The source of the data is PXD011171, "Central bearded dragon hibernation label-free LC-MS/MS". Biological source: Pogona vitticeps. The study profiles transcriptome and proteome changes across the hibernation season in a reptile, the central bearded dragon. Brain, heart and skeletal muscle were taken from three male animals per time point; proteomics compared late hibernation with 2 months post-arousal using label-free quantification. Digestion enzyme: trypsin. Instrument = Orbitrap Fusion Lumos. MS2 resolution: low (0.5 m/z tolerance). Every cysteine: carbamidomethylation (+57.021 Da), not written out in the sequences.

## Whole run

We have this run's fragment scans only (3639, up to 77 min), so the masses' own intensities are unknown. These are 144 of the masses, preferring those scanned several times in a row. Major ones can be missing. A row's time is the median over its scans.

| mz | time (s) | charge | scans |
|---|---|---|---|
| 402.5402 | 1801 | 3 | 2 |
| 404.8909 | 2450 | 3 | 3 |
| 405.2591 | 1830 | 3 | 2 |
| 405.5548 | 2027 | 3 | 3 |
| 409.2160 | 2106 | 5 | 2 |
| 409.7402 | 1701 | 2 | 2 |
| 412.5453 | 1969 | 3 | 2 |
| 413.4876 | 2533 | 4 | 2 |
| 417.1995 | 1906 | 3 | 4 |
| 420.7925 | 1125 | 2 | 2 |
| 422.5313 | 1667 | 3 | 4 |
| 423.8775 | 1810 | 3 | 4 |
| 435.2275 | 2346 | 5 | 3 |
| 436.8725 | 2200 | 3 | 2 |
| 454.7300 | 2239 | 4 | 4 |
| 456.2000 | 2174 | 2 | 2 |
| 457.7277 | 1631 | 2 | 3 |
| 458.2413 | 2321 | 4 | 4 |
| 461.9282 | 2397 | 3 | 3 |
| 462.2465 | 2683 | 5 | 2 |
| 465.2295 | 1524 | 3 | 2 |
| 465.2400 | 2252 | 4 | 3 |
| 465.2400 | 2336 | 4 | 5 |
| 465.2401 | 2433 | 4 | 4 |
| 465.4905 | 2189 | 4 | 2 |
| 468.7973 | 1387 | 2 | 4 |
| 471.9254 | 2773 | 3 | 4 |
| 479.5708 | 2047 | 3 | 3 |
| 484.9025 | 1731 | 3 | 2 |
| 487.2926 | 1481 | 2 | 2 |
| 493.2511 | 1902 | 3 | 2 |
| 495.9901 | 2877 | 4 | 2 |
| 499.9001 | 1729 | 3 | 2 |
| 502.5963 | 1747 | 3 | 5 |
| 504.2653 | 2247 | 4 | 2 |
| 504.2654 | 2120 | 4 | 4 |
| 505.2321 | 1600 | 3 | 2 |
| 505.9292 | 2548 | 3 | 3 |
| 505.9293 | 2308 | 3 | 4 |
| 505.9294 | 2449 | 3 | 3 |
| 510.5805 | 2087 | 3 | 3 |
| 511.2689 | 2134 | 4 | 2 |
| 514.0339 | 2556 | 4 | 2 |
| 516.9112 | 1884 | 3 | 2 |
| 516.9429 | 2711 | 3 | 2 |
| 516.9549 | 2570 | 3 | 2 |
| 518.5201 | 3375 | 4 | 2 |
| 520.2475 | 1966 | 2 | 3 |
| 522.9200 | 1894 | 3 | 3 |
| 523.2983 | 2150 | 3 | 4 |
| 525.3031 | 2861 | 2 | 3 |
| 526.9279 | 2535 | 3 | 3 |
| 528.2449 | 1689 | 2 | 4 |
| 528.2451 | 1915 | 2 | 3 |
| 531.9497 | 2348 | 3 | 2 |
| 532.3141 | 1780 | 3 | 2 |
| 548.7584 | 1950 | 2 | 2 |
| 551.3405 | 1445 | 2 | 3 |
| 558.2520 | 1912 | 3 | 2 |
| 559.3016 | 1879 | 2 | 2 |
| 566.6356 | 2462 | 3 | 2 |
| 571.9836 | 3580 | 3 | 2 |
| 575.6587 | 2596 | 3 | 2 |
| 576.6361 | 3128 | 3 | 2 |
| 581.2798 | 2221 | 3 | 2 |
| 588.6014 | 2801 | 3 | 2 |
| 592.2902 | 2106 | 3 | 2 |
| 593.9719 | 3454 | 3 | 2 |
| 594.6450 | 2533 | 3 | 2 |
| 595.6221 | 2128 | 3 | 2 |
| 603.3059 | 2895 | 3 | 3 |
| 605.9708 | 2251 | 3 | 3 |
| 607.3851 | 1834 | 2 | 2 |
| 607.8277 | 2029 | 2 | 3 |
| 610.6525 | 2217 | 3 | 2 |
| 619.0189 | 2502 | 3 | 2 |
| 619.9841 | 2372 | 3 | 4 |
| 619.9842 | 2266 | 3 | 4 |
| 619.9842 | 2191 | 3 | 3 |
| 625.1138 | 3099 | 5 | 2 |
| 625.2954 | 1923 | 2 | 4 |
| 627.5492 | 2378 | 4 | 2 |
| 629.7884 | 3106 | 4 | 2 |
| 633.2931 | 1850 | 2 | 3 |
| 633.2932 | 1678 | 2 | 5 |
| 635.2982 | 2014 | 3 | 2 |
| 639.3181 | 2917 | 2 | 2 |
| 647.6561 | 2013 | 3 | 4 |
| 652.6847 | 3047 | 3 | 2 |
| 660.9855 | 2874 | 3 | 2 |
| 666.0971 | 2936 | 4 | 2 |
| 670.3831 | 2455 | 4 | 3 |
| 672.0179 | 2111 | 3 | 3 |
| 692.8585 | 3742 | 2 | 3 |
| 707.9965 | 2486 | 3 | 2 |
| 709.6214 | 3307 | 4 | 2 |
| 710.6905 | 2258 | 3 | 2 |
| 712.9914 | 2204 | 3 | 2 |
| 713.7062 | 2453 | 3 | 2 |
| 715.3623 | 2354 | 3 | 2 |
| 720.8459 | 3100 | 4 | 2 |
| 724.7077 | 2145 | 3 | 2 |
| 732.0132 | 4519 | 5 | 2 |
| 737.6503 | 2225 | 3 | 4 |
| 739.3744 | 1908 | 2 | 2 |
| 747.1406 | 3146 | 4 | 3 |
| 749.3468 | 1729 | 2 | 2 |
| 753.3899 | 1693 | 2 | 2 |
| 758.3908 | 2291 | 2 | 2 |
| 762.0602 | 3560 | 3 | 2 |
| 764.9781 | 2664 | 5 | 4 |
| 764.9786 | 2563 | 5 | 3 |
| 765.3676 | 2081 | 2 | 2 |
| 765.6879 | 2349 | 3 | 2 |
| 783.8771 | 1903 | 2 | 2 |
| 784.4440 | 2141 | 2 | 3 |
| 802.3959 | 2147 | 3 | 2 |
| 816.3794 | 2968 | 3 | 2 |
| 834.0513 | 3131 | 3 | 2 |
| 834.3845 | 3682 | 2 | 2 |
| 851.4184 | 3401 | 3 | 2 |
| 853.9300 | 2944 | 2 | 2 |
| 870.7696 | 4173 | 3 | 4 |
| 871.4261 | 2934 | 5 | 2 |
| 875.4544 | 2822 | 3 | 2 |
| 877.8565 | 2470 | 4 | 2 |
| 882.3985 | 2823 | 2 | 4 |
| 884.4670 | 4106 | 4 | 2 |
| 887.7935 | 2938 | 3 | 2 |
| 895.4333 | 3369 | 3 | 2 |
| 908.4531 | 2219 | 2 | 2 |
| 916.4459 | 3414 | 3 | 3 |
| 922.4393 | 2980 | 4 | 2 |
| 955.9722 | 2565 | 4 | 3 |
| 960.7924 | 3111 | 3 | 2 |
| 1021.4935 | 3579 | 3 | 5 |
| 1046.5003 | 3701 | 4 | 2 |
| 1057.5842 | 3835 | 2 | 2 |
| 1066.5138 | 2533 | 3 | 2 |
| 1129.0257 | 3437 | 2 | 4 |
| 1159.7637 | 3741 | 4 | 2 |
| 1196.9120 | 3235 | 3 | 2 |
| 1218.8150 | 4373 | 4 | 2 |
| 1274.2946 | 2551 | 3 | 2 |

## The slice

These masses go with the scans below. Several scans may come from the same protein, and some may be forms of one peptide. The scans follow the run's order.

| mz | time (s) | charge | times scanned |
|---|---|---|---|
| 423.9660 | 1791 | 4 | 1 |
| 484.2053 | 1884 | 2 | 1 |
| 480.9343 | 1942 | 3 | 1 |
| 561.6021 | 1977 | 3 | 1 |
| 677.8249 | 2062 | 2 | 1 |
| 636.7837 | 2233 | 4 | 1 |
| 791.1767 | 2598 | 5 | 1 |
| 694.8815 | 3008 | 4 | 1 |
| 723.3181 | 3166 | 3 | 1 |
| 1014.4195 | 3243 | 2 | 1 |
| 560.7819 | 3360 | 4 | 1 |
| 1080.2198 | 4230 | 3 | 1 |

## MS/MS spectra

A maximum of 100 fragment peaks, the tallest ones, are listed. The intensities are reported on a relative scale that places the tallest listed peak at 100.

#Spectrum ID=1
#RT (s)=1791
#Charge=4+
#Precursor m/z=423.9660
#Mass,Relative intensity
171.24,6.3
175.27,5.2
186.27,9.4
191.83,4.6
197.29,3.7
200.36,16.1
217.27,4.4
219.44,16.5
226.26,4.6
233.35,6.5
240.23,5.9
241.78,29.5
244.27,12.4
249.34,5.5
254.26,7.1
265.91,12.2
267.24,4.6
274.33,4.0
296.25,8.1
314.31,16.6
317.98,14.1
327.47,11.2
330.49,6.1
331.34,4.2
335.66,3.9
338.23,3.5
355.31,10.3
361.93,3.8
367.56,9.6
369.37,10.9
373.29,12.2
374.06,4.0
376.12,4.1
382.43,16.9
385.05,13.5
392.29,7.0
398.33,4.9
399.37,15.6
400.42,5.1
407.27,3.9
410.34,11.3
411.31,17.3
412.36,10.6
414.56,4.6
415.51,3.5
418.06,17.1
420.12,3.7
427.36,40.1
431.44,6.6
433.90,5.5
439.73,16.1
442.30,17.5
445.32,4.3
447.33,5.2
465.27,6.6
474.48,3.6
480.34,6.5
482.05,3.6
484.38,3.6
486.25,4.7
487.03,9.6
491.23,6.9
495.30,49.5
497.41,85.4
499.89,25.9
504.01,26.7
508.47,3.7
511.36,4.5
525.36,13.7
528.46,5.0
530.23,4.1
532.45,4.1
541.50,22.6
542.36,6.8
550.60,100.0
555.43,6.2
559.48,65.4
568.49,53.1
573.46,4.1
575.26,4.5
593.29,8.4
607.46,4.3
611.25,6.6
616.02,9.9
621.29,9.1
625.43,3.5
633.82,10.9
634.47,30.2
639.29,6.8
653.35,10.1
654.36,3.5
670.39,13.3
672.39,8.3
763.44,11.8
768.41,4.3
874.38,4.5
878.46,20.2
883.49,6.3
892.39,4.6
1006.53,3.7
Leading candidate: GKQIMEQDEHPRPK [99%]
Peak assignments:
* 186.27 = b2+
* 226.26 = y2-H2O+
* 244.27 = y2+
* 296.25 = b3-H2O+
* 314.31 = b3+
* 317.98 = y5++
* 382.43 = y6++ or y3-H2O+
* 399.37 = a4+ or b7-H2O++
* 410.34 = b4-NH3+
* 427.36 = b4+
* 439.73 = y7++
* 480.34 = y4-NH3+
* 497.41 = y4+
* 504.01 = y8++
* 559.48 = y9-H2O++
* 568.49 = y9++
* 633.82 = y10++
* 634.47 = y5+
* 670.39 = b6-NH3+
* 763.44 = y6+
* 878.46 = y7+
* 1006.53 = y8+

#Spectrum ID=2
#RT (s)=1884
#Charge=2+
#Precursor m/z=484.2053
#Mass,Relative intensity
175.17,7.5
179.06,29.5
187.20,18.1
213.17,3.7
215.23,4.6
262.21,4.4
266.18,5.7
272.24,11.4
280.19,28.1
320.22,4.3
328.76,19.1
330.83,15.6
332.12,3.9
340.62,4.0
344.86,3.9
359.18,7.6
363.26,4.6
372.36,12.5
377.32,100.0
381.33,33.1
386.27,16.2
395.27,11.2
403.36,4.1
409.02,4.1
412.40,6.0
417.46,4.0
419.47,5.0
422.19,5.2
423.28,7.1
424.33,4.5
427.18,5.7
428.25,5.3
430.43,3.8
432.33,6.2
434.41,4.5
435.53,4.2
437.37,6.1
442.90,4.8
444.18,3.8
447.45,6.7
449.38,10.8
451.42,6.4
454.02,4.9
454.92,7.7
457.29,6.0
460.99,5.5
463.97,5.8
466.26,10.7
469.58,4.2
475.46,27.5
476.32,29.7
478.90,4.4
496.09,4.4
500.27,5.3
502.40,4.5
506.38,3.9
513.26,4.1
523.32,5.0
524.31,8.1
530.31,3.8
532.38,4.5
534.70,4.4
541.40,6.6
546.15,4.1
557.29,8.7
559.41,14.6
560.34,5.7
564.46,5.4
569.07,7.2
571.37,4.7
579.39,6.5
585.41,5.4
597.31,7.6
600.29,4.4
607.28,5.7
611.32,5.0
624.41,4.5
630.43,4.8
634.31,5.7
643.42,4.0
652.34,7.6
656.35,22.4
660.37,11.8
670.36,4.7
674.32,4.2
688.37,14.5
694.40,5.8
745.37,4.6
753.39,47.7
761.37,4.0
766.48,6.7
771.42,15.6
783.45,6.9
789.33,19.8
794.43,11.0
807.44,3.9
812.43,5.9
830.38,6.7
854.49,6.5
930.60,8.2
Leading candidate: VDSKETEC [95%]
Peak assignments:
* 179.06 = y1+
* 187.20 = a2+
* 215.23 = b2+
* 280.19 = b5++
* 330.83 = b6++
* 377.32 = y6++
* 395.27 = b7++
* 475.46 = prec-H2O++
* 541.40 = b5-H2O+
* 559.41 = b5+
* 560.34 = b5+ M+1
* 643.42 = b6-NH3+
* 660.37 = b6+
* 753.39 = y6+
* 771.42 = b7-H2O+
* 789.33 = b7+

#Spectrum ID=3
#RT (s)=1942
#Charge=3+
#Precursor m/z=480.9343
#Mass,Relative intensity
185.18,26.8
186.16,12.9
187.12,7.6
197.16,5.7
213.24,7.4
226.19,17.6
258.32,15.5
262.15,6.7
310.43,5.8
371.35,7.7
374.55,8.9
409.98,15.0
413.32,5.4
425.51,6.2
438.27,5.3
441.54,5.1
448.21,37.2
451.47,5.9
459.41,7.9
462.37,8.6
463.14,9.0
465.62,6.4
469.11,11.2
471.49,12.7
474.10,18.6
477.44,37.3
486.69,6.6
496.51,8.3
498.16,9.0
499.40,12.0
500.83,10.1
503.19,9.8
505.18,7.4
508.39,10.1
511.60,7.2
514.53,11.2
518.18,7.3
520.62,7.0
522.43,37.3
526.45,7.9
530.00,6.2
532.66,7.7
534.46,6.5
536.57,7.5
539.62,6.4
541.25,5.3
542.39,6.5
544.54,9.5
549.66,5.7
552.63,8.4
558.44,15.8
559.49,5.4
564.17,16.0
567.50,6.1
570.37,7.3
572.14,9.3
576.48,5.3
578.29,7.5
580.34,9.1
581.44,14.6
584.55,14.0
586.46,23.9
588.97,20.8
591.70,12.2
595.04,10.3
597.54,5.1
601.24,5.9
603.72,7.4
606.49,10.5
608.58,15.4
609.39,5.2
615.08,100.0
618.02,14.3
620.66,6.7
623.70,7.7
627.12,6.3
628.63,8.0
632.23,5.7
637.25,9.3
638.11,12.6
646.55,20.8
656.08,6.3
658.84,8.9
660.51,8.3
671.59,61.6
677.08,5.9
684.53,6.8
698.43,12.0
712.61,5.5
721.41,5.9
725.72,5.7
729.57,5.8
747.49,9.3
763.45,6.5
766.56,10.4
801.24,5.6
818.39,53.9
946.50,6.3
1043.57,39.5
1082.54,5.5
Leading candidate: VLGKPKPEEMNAK [99%]
Peak assignments:
* 185.18 = a2+
* 213.24 = b2+
* 409.98 = y7++
* 448.21 = y12+++
* 463.14 = y4+
* 474.10 = y8++
* 477.44 = b5-H2O+
* 522.43 = y9++
* 586.46 = y10++
* 615.08 = y11++
* 671.59 = y12++
* 721.41 = y6+
* 818.39 = y7+
* 946.50 = y8+
* 1043.57 = y9+

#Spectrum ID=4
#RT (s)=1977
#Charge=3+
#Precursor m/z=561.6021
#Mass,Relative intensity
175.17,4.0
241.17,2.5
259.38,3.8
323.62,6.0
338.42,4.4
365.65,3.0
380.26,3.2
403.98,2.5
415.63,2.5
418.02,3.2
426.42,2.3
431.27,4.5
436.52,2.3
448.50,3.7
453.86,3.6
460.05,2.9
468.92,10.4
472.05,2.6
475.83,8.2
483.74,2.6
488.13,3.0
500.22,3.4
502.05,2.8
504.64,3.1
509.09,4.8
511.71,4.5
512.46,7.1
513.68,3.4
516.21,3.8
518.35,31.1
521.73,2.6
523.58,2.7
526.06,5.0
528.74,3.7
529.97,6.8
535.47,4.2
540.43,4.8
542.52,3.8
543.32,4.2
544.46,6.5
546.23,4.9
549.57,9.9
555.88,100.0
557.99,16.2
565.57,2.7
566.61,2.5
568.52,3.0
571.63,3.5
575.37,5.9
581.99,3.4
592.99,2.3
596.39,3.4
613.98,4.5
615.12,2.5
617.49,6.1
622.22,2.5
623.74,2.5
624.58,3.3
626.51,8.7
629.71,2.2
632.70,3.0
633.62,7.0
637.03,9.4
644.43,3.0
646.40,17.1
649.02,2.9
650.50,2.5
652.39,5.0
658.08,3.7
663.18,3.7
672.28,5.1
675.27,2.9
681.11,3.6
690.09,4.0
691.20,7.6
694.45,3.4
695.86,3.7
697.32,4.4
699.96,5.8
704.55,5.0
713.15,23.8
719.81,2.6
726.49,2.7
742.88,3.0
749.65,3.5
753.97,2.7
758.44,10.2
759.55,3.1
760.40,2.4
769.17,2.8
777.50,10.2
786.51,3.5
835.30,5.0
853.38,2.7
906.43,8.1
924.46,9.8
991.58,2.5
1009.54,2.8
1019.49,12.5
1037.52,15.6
Leading candidate: EECDRYALKSQQR [99%]
Peak assignments:
* 175.17 = y1+
* 431.27 = y3+
* 475.83 = y11+++
* 518.35 = y4+
* 555.88 = prec-H2O+++
* 646.40 = y5+
* 713.15 = y11++
* 777.50 = y12++
* 853.38 = b6+
* 906.43 = b7-H2O+
* 924.46 = b7+
* 1019.49 = b8-H2O+
* 1037.52 = b8+

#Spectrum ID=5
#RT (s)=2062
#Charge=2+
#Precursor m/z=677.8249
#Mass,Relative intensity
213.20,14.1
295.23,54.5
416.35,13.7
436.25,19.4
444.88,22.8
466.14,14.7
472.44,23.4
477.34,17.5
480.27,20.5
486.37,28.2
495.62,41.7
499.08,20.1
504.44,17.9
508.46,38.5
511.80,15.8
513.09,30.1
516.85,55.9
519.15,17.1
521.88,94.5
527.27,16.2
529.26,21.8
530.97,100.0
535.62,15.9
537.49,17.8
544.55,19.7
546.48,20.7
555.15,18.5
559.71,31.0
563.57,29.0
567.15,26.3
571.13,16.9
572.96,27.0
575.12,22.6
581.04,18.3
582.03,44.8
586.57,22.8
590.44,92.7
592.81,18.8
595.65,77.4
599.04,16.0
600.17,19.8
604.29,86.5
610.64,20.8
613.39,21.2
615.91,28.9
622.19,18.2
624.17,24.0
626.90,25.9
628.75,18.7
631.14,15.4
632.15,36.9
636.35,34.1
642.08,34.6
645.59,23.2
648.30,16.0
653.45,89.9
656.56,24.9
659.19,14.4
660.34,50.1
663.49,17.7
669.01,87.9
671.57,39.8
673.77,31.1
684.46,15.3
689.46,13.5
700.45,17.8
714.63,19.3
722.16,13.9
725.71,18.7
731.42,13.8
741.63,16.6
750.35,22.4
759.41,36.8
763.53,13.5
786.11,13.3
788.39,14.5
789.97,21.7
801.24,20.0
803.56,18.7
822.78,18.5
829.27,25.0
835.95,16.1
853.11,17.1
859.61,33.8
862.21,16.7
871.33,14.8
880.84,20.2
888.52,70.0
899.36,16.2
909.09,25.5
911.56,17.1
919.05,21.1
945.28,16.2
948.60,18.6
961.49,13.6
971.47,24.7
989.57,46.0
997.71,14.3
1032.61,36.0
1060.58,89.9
Leading candidate: CVRKSQETAFE [99%]
Peak assignments:
* 295.23 = y2+
* 416.35 = b3+
* 527.27 = b4-NH3+
* 530.97 = b9++
* 613.39 = b5-H2O+
* 669.01 = prec-H2O++
* 759.41 = b6+
* 888.52 = b7+
* 989.57 = b8+
* 1060.58 = b9+

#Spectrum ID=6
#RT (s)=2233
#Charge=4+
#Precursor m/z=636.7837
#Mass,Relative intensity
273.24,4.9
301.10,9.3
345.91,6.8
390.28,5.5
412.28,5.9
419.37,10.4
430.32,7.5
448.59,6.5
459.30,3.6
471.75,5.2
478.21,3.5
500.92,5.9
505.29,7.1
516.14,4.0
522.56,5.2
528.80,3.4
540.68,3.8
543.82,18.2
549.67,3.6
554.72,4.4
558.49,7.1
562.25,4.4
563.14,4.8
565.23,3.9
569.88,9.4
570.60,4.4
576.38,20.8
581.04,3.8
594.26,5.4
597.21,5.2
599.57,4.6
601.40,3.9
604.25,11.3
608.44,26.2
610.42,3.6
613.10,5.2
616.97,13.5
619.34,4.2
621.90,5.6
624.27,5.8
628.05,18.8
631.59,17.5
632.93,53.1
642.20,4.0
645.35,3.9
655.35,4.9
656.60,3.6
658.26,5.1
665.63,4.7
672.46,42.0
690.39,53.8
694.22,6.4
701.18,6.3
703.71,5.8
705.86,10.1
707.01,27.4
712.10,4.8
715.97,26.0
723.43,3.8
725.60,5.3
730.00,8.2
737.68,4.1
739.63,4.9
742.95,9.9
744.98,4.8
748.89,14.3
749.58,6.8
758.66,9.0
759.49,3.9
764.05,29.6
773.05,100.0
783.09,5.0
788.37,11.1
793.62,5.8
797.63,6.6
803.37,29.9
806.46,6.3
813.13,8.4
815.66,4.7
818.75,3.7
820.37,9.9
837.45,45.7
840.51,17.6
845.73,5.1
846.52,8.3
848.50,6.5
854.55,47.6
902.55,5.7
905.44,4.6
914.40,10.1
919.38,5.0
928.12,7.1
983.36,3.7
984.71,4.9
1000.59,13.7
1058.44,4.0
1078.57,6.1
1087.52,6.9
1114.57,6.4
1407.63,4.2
Leading candidate: HYEPSRNSDEQSNYFNADRSK [99%]
Peak assignments:
* 273.24 = a2+
* 301.10 = b2+
* 390.28 = y3+
* 419.37 = y7++
* 430.32 = b3+
* 505.29 = y4+
* 543.82 = b9++
* 576.38 = y5+
* 601.40 = y10++
* 608.44 = b10++
* 672.46 = b11++
* 690.39 = y6+
* 705.86 = y18+++
* 707.01 = b12-H2O++
* 715.97 = b12++
* 730.00 = y12++
* 748.89 = y19+++
* 764.05 = b13-H2O++
* 773.05 = b13++
* 803.37 = y20+++
* 820.37 = y7-NH3+
* 837.45 = y7+
* 854.55 = b14++
* 928.12 = b15++
* 1000.59 = y8+
* 1114.57 = y9+

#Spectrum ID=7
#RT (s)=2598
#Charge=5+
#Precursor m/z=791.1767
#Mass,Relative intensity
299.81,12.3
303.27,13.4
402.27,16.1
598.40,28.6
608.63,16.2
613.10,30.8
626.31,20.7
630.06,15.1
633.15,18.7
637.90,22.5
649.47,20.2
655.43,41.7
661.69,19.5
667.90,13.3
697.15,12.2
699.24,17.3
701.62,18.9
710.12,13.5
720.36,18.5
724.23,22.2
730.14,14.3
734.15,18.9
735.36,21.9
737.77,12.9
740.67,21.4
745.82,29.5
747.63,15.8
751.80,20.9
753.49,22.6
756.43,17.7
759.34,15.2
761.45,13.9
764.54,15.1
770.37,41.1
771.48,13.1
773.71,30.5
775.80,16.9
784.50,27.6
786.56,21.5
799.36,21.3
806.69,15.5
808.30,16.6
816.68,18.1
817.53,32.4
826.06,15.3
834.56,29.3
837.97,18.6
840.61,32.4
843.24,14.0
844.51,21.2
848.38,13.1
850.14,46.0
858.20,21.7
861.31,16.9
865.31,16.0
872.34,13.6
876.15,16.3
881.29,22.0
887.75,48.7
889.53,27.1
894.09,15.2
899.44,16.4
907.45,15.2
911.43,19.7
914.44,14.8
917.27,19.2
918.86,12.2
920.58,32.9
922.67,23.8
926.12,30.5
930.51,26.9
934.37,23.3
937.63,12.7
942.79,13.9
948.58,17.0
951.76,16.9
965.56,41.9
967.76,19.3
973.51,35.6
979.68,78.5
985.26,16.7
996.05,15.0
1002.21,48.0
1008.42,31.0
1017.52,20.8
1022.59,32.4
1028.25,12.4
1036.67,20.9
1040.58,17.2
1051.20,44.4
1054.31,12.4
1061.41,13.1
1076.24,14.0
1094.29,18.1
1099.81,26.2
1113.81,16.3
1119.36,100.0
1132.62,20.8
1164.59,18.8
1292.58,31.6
Leading candidate: EHLHRQSCSQERPQNLVHPNVICDSCDGPVVGAR [99%]
Peak assignments:
* 303.27 = y3+
* 402.27 = y4+
* 598.40 = y6+
* 655.43 = y7+
* 770.37 = y8+
* 771.48 = y8+ M+1
* 850.14 = b21+++
* 887.75 = b14++ or b22+++
* 930.51 = y9+
* 1008.42 = b25+++
* 1017.52 = y10+
* 1119.36 = b18++
* 1132.62 = y11+
* 1292.58 = y12+

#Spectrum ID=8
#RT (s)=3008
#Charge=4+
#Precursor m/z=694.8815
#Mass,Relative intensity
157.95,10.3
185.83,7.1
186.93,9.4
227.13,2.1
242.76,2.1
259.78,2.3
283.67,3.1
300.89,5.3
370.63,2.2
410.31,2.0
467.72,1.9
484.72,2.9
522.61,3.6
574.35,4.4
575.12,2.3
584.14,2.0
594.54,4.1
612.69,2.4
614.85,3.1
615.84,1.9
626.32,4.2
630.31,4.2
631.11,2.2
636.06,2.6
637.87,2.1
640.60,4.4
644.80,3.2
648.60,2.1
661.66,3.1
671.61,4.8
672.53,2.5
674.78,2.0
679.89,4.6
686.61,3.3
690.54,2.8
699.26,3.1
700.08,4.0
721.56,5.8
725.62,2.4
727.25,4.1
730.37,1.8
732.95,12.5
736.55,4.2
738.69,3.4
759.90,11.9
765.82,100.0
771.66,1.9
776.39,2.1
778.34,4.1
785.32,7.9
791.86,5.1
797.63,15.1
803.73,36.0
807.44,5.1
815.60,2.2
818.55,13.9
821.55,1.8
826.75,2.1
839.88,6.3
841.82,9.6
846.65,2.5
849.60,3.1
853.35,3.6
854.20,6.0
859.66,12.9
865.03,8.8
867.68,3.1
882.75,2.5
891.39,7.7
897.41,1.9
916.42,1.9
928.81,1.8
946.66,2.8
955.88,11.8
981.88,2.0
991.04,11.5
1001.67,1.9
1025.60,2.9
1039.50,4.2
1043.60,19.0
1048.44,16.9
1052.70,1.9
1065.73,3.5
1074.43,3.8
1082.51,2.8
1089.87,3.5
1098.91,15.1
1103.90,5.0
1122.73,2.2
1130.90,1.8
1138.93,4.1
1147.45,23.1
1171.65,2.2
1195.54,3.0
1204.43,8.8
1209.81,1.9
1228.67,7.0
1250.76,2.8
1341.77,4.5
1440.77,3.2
Leading candidate: ALGQNPTNAEVLKVLGKPKPEEMNAK [99%]
Peak assignments:
* 574.35 = y5-H2O+
* 732.95 = y20+++
* 803.73 = b16++
* 818.55 = y7+
* 841.82 = y15++
* 849.60 = b9-H2O+
* 865.03 = y24+++
* 955.88 = y17++
* 991.04 = y18++
* 1025.60 = y9-H2O+
* 1043.60 = y9+
* 1048.44 = y19++
* 1098.91 = y20++
* 1147.45 = y21++
* 1171.65 = y10+
* 1204.43 = y22++
* 1228.67 = y11+
* 1341.77 = y12+
* 1440.77 = y13+

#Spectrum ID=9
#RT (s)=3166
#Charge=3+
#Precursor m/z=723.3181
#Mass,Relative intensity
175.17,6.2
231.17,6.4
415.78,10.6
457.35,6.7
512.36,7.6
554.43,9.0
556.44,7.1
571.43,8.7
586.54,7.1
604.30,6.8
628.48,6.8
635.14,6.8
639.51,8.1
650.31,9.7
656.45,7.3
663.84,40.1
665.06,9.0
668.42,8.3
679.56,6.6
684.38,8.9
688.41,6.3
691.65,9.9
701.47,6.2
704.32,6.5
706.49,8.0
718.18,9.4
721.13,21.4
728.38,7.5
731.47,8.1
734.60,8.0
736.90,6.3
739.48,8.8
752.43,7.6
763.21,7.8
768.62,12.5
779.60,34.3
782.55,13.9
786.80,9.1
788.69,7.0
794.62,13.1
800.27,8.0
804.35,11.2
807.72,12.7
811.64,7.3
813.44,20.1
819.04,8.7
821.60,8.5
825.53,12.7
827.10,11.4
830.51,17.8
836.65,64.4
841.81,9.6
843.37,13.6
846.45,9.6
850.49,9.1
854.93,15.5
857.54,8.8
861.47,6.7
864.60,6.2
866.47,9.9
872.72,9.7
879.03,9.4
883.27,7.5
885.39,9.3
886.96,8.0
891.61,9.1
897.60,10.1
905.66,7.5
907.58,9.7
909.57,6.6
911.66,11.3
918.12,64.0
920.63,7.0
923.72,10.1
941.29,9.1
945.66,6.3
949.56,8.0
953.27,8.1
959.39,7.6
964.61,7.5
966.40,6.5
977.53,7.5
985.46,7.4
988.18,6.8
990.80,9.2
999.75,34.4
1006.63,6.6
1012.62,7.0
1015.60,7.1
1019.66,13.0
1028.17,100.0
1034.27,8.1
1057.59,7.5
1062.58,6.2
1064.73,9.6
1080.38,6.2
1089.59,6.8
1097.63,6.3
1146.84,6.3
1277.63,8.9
Leading candidate: IGYYDDDGYFEPSPSMRR [99%]
Peak assignments:
* 175.17 = y1+
* 415.78 = y7++
* 663.84 = y11++
* 718.18 = b12++
* 813.44 = y7-NH3+
* 830.51 = y7+
* 836.65 = y14++
* 918.12 = y15++
* 959.39 = y8+
* 999.75 = y16++
* 1028.17 = y17++
* 1062.58 = b9+

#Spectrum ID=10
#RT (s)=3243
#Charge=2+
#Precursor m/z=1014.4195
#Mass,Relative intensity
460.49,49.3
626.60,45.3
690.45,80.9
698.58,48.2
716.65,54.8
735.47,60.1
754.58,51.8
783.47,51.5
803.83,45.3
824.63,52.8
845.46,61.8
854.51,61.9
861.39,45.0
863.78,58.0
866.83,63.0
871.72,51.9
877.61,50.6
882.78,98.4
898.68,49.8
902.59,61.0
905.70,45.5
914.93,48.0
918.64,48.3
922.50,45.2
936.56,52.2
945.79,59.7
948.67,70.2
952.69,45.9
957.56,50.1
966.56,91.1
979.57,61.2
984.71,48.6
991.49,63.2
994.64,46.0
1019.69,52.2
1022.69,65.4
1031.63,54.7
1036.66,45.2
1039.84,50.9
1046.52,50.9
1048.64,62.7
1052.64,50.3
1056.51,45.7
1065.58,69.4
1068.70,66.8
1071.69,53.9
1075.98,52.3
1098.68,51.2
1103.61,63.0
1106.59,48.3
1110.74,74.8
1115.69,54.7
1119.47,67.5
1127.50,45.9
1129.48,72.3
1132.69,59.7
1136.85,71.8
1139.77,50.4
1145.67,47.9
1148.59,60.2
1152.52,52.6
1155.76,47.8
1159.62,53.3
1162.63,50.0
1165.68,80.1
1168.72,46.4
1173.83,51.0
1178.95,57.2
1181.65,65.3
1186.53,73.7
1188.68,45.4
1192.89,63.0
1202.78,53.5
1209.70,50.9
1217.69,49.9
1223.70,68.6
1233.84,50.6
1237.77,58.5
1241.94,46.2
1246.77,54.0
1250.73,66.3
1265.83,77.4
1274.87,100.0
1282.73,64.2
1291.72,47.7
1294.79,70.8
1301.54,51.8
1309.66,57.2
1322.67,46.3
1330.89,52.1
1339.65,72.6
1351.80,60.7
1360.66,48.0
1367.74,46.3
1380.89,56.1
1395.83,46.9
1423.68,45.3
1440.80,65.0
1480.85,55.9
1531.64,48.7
Leading candidate: IGYYDDDGYFEPSPSM[Oxidation]R [90%]
Peak assignments:
* 690.45 = y6+
* 966.56 = y8+
* 1129.48 = y9+
* 1186.53 = y10+
* 1301.54 = y11+
* 1531.64 = y13+

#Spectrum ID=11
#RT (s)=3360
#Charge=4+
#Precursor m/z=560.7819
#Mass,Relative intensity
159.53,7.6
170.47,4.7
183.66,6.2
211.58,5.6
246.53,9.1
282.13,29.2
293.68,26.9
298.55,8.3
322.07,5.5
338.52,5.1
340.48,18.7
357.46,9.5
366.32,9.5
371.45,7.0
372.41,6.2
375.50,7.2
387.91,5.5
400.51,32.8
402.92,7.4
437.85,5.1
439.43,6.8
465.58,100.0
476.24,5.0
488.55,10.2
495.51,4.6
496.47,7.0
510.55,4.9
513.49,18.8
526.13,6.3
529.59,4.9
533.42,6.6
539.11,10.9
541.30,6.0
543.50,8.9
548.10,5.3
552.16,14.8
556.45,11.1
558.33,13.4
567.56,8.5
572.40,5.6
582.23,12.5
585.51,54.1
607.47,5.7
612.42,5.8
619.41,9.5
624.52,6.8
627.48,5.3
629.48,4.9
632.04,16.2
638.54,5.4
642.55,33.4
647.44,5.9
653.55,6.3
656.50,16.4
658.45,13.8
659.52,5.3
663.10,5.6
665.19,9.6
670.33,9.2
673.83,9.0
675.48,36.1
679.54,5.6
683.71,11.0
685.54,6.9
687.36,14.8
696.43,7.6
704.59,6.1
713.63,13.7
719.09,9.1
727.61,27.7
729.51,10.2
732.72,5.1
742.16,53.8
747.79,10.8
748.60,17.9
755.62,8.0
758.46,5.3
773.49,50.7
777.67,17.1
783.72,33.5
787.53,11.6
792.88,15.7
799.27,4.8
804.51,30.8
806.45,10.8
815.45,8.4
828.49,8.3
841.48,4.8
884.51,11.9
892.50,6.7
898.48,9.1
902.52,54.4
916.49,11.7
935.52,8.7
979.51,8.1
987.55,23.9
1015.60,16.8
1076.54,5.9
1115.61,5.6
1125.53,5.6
Leading candidate: WKAGDEAGYFKAEMAPIEVK [99%]
Peak assignments:
* 488.55 = y4+
* 541.30 = b5-NH3+
* 556.45 = prec-H2O++++
* 558.33 = b5+ or y10++
* 585.51 = y5+
* 627.48 = b11++
* 632.04 = y11++
* 638.54 = y6-H2O+
* 656.50 = y6+
* 663.10 = b12++
* 670.33 = b6-NH3+
* 687.36 = b6+
* 713.63 = y12++
* 727.61 = b13++
* 742.16 = y13++
* 758.46 = b7+
* 777.67 = y14++
* 787.53 = y7+
* 792.88 = b14++
* 815.45 = b8+
* 828.49 = b15++
* 898.48 = y8-H2O+
* 916.49 = y8+
* 987.55 = y9+
* 1115.61 = y10+
* 1125.53 = b10+

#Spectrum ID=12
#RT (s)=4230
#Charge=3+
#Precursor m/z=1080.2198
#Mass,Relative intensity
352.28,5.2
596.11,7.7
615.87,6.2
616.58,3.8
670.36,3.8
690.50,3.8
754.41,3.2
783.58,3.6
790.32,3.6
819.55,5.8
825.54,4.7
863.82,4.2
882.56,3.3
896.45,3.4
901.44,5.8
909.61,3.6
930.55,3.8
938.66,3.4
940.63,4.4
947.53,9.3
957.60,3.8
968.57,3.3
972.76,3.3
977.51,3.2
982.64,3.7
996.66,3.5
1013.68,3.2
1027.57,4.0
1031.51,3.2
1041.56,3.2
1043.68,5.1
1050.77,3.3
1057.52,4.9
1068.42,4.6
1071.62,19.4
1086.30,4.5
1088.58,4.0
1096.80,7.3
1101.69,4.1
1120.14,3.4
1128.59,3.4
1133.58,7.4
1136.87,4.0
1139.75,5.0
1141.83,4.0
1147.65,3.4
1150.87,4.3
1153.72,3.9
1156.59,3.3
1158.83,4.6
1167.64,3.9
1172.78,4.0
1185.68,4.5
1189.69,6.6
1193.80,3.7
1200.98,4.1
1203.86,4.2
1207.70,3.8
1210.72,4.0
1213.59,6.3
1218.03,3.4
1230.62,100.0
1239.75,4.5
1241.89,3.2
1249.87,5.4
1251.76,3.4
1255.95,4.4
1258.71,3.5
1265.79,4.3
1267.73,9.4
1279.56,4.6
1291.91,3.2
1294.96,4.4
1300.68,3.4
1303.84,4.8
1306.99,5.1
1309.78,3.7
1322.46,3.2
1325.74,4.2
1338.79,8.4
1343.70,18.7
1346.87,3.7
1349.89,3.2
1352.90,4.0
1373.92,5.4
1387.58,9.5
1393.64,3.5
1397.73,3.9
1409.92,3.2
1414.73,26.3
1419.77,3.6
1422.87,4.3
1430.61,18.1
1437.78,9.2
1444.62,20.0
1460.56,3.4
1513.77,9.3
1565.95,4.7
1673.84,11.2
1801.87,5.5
Leading candidate: MKEAVEGGVGLPVAVQCVALPWQEELCLR [99%]
Peak assignments:
* 690.50 = y5+
* 783.58 = b16++
* 819.55 = y6+
* 947.53 = y7+
* 1071.62 = b11+
* 1133.58 = y8+
* 1213.59 = y9-NH3+
* 1230.62 = y9+
* 1267.73 = b13+
* 1325.74 = y10-H2O+
* 1338.79 = b14+
* 1343.70 = y10+
* 1387.58 = b26-H2O++ or b26-NH3++
* 1397.73 = y11-NH3+
* 1414.73 = y11+
* 1419.77 = b15-H2O+
* 1437.78 = b15+
* 1513.77 = y12+
* 1565.95 = b16+
* 1673.84 = y13+
* 1801.87 = y14+

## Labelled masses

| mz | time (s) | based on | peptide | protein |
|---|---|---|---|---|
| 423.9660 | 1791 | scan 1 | GKQIMEQDEHPRPK | ACAA2 |
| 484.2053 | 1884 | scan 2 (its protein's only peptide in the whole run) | VDSKETEC | ADAM17 (rests on one peptide) |
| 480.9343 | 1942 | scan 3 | VLGKPKPEEMNAK | MYL4 |
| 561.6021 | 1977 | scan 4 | EECDRYALKSQQR | ACAA2 |
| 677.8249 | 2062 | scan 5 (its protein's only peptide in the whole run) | CVRKSQETAFE | UBE2G1 (rests on one peptide) |
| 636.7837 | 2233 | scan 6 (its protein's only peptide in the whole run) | HYEPSRNSDEQSNYFNADRSK | LMO7 (rests on one peptide) |
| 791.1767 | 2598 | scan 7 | EHLHRQSCSQERPQNLVHPNVICDSCDGPVVGAR | SQSTM1 |
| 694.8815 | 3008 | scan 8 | ALGQNPTNAEVLKVLGKPKPEEMNAK | MYL4 |
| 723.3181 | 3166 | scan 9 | IGYYDDDGYFEPSPSMRR | Vitamin D3 hydroxylase-associated protein-like (A0ABM5G7Q6) |
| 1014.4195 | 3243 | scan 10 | IGYYDDDGYFEPSPSM[Oxidation]R | Vitamin D3 hydroxylase-associated protein-like (A0ABM5G7Q6) |
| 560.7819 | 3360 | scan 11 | WKAGDEAGYFKAEMAPIEVK | ACAA2 |
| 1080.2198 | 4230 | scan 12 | MKEAVEGGVGLPVAVQCVALPWQEELCLR | Vitamin D3 hydroxylase-associated protein-like (A0ABM5G7Q6) |

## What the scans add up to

- Scans 1, 4 and 11: 3 peptides of 3-ketoacyl-CoA thiolase, mitochondrial (ACAA2, A0A6J0VCB2). These scans cover residues 177-209 and 213-226 of its 397 residues.
- Scans 3 and 8: 2 peptides of Calglandulin (MYL4, A0A6J0U2I0). These scans cover residues 80-105 of its 193 residues.
- Scans 9, 10 and 12: 3 peptides of Vitamin D3 hydroxylase-associated protein-like (LOC110086550, A0ABM5G7Q6). These scans cover residues 334-351 and 543-571 of its 589 residues.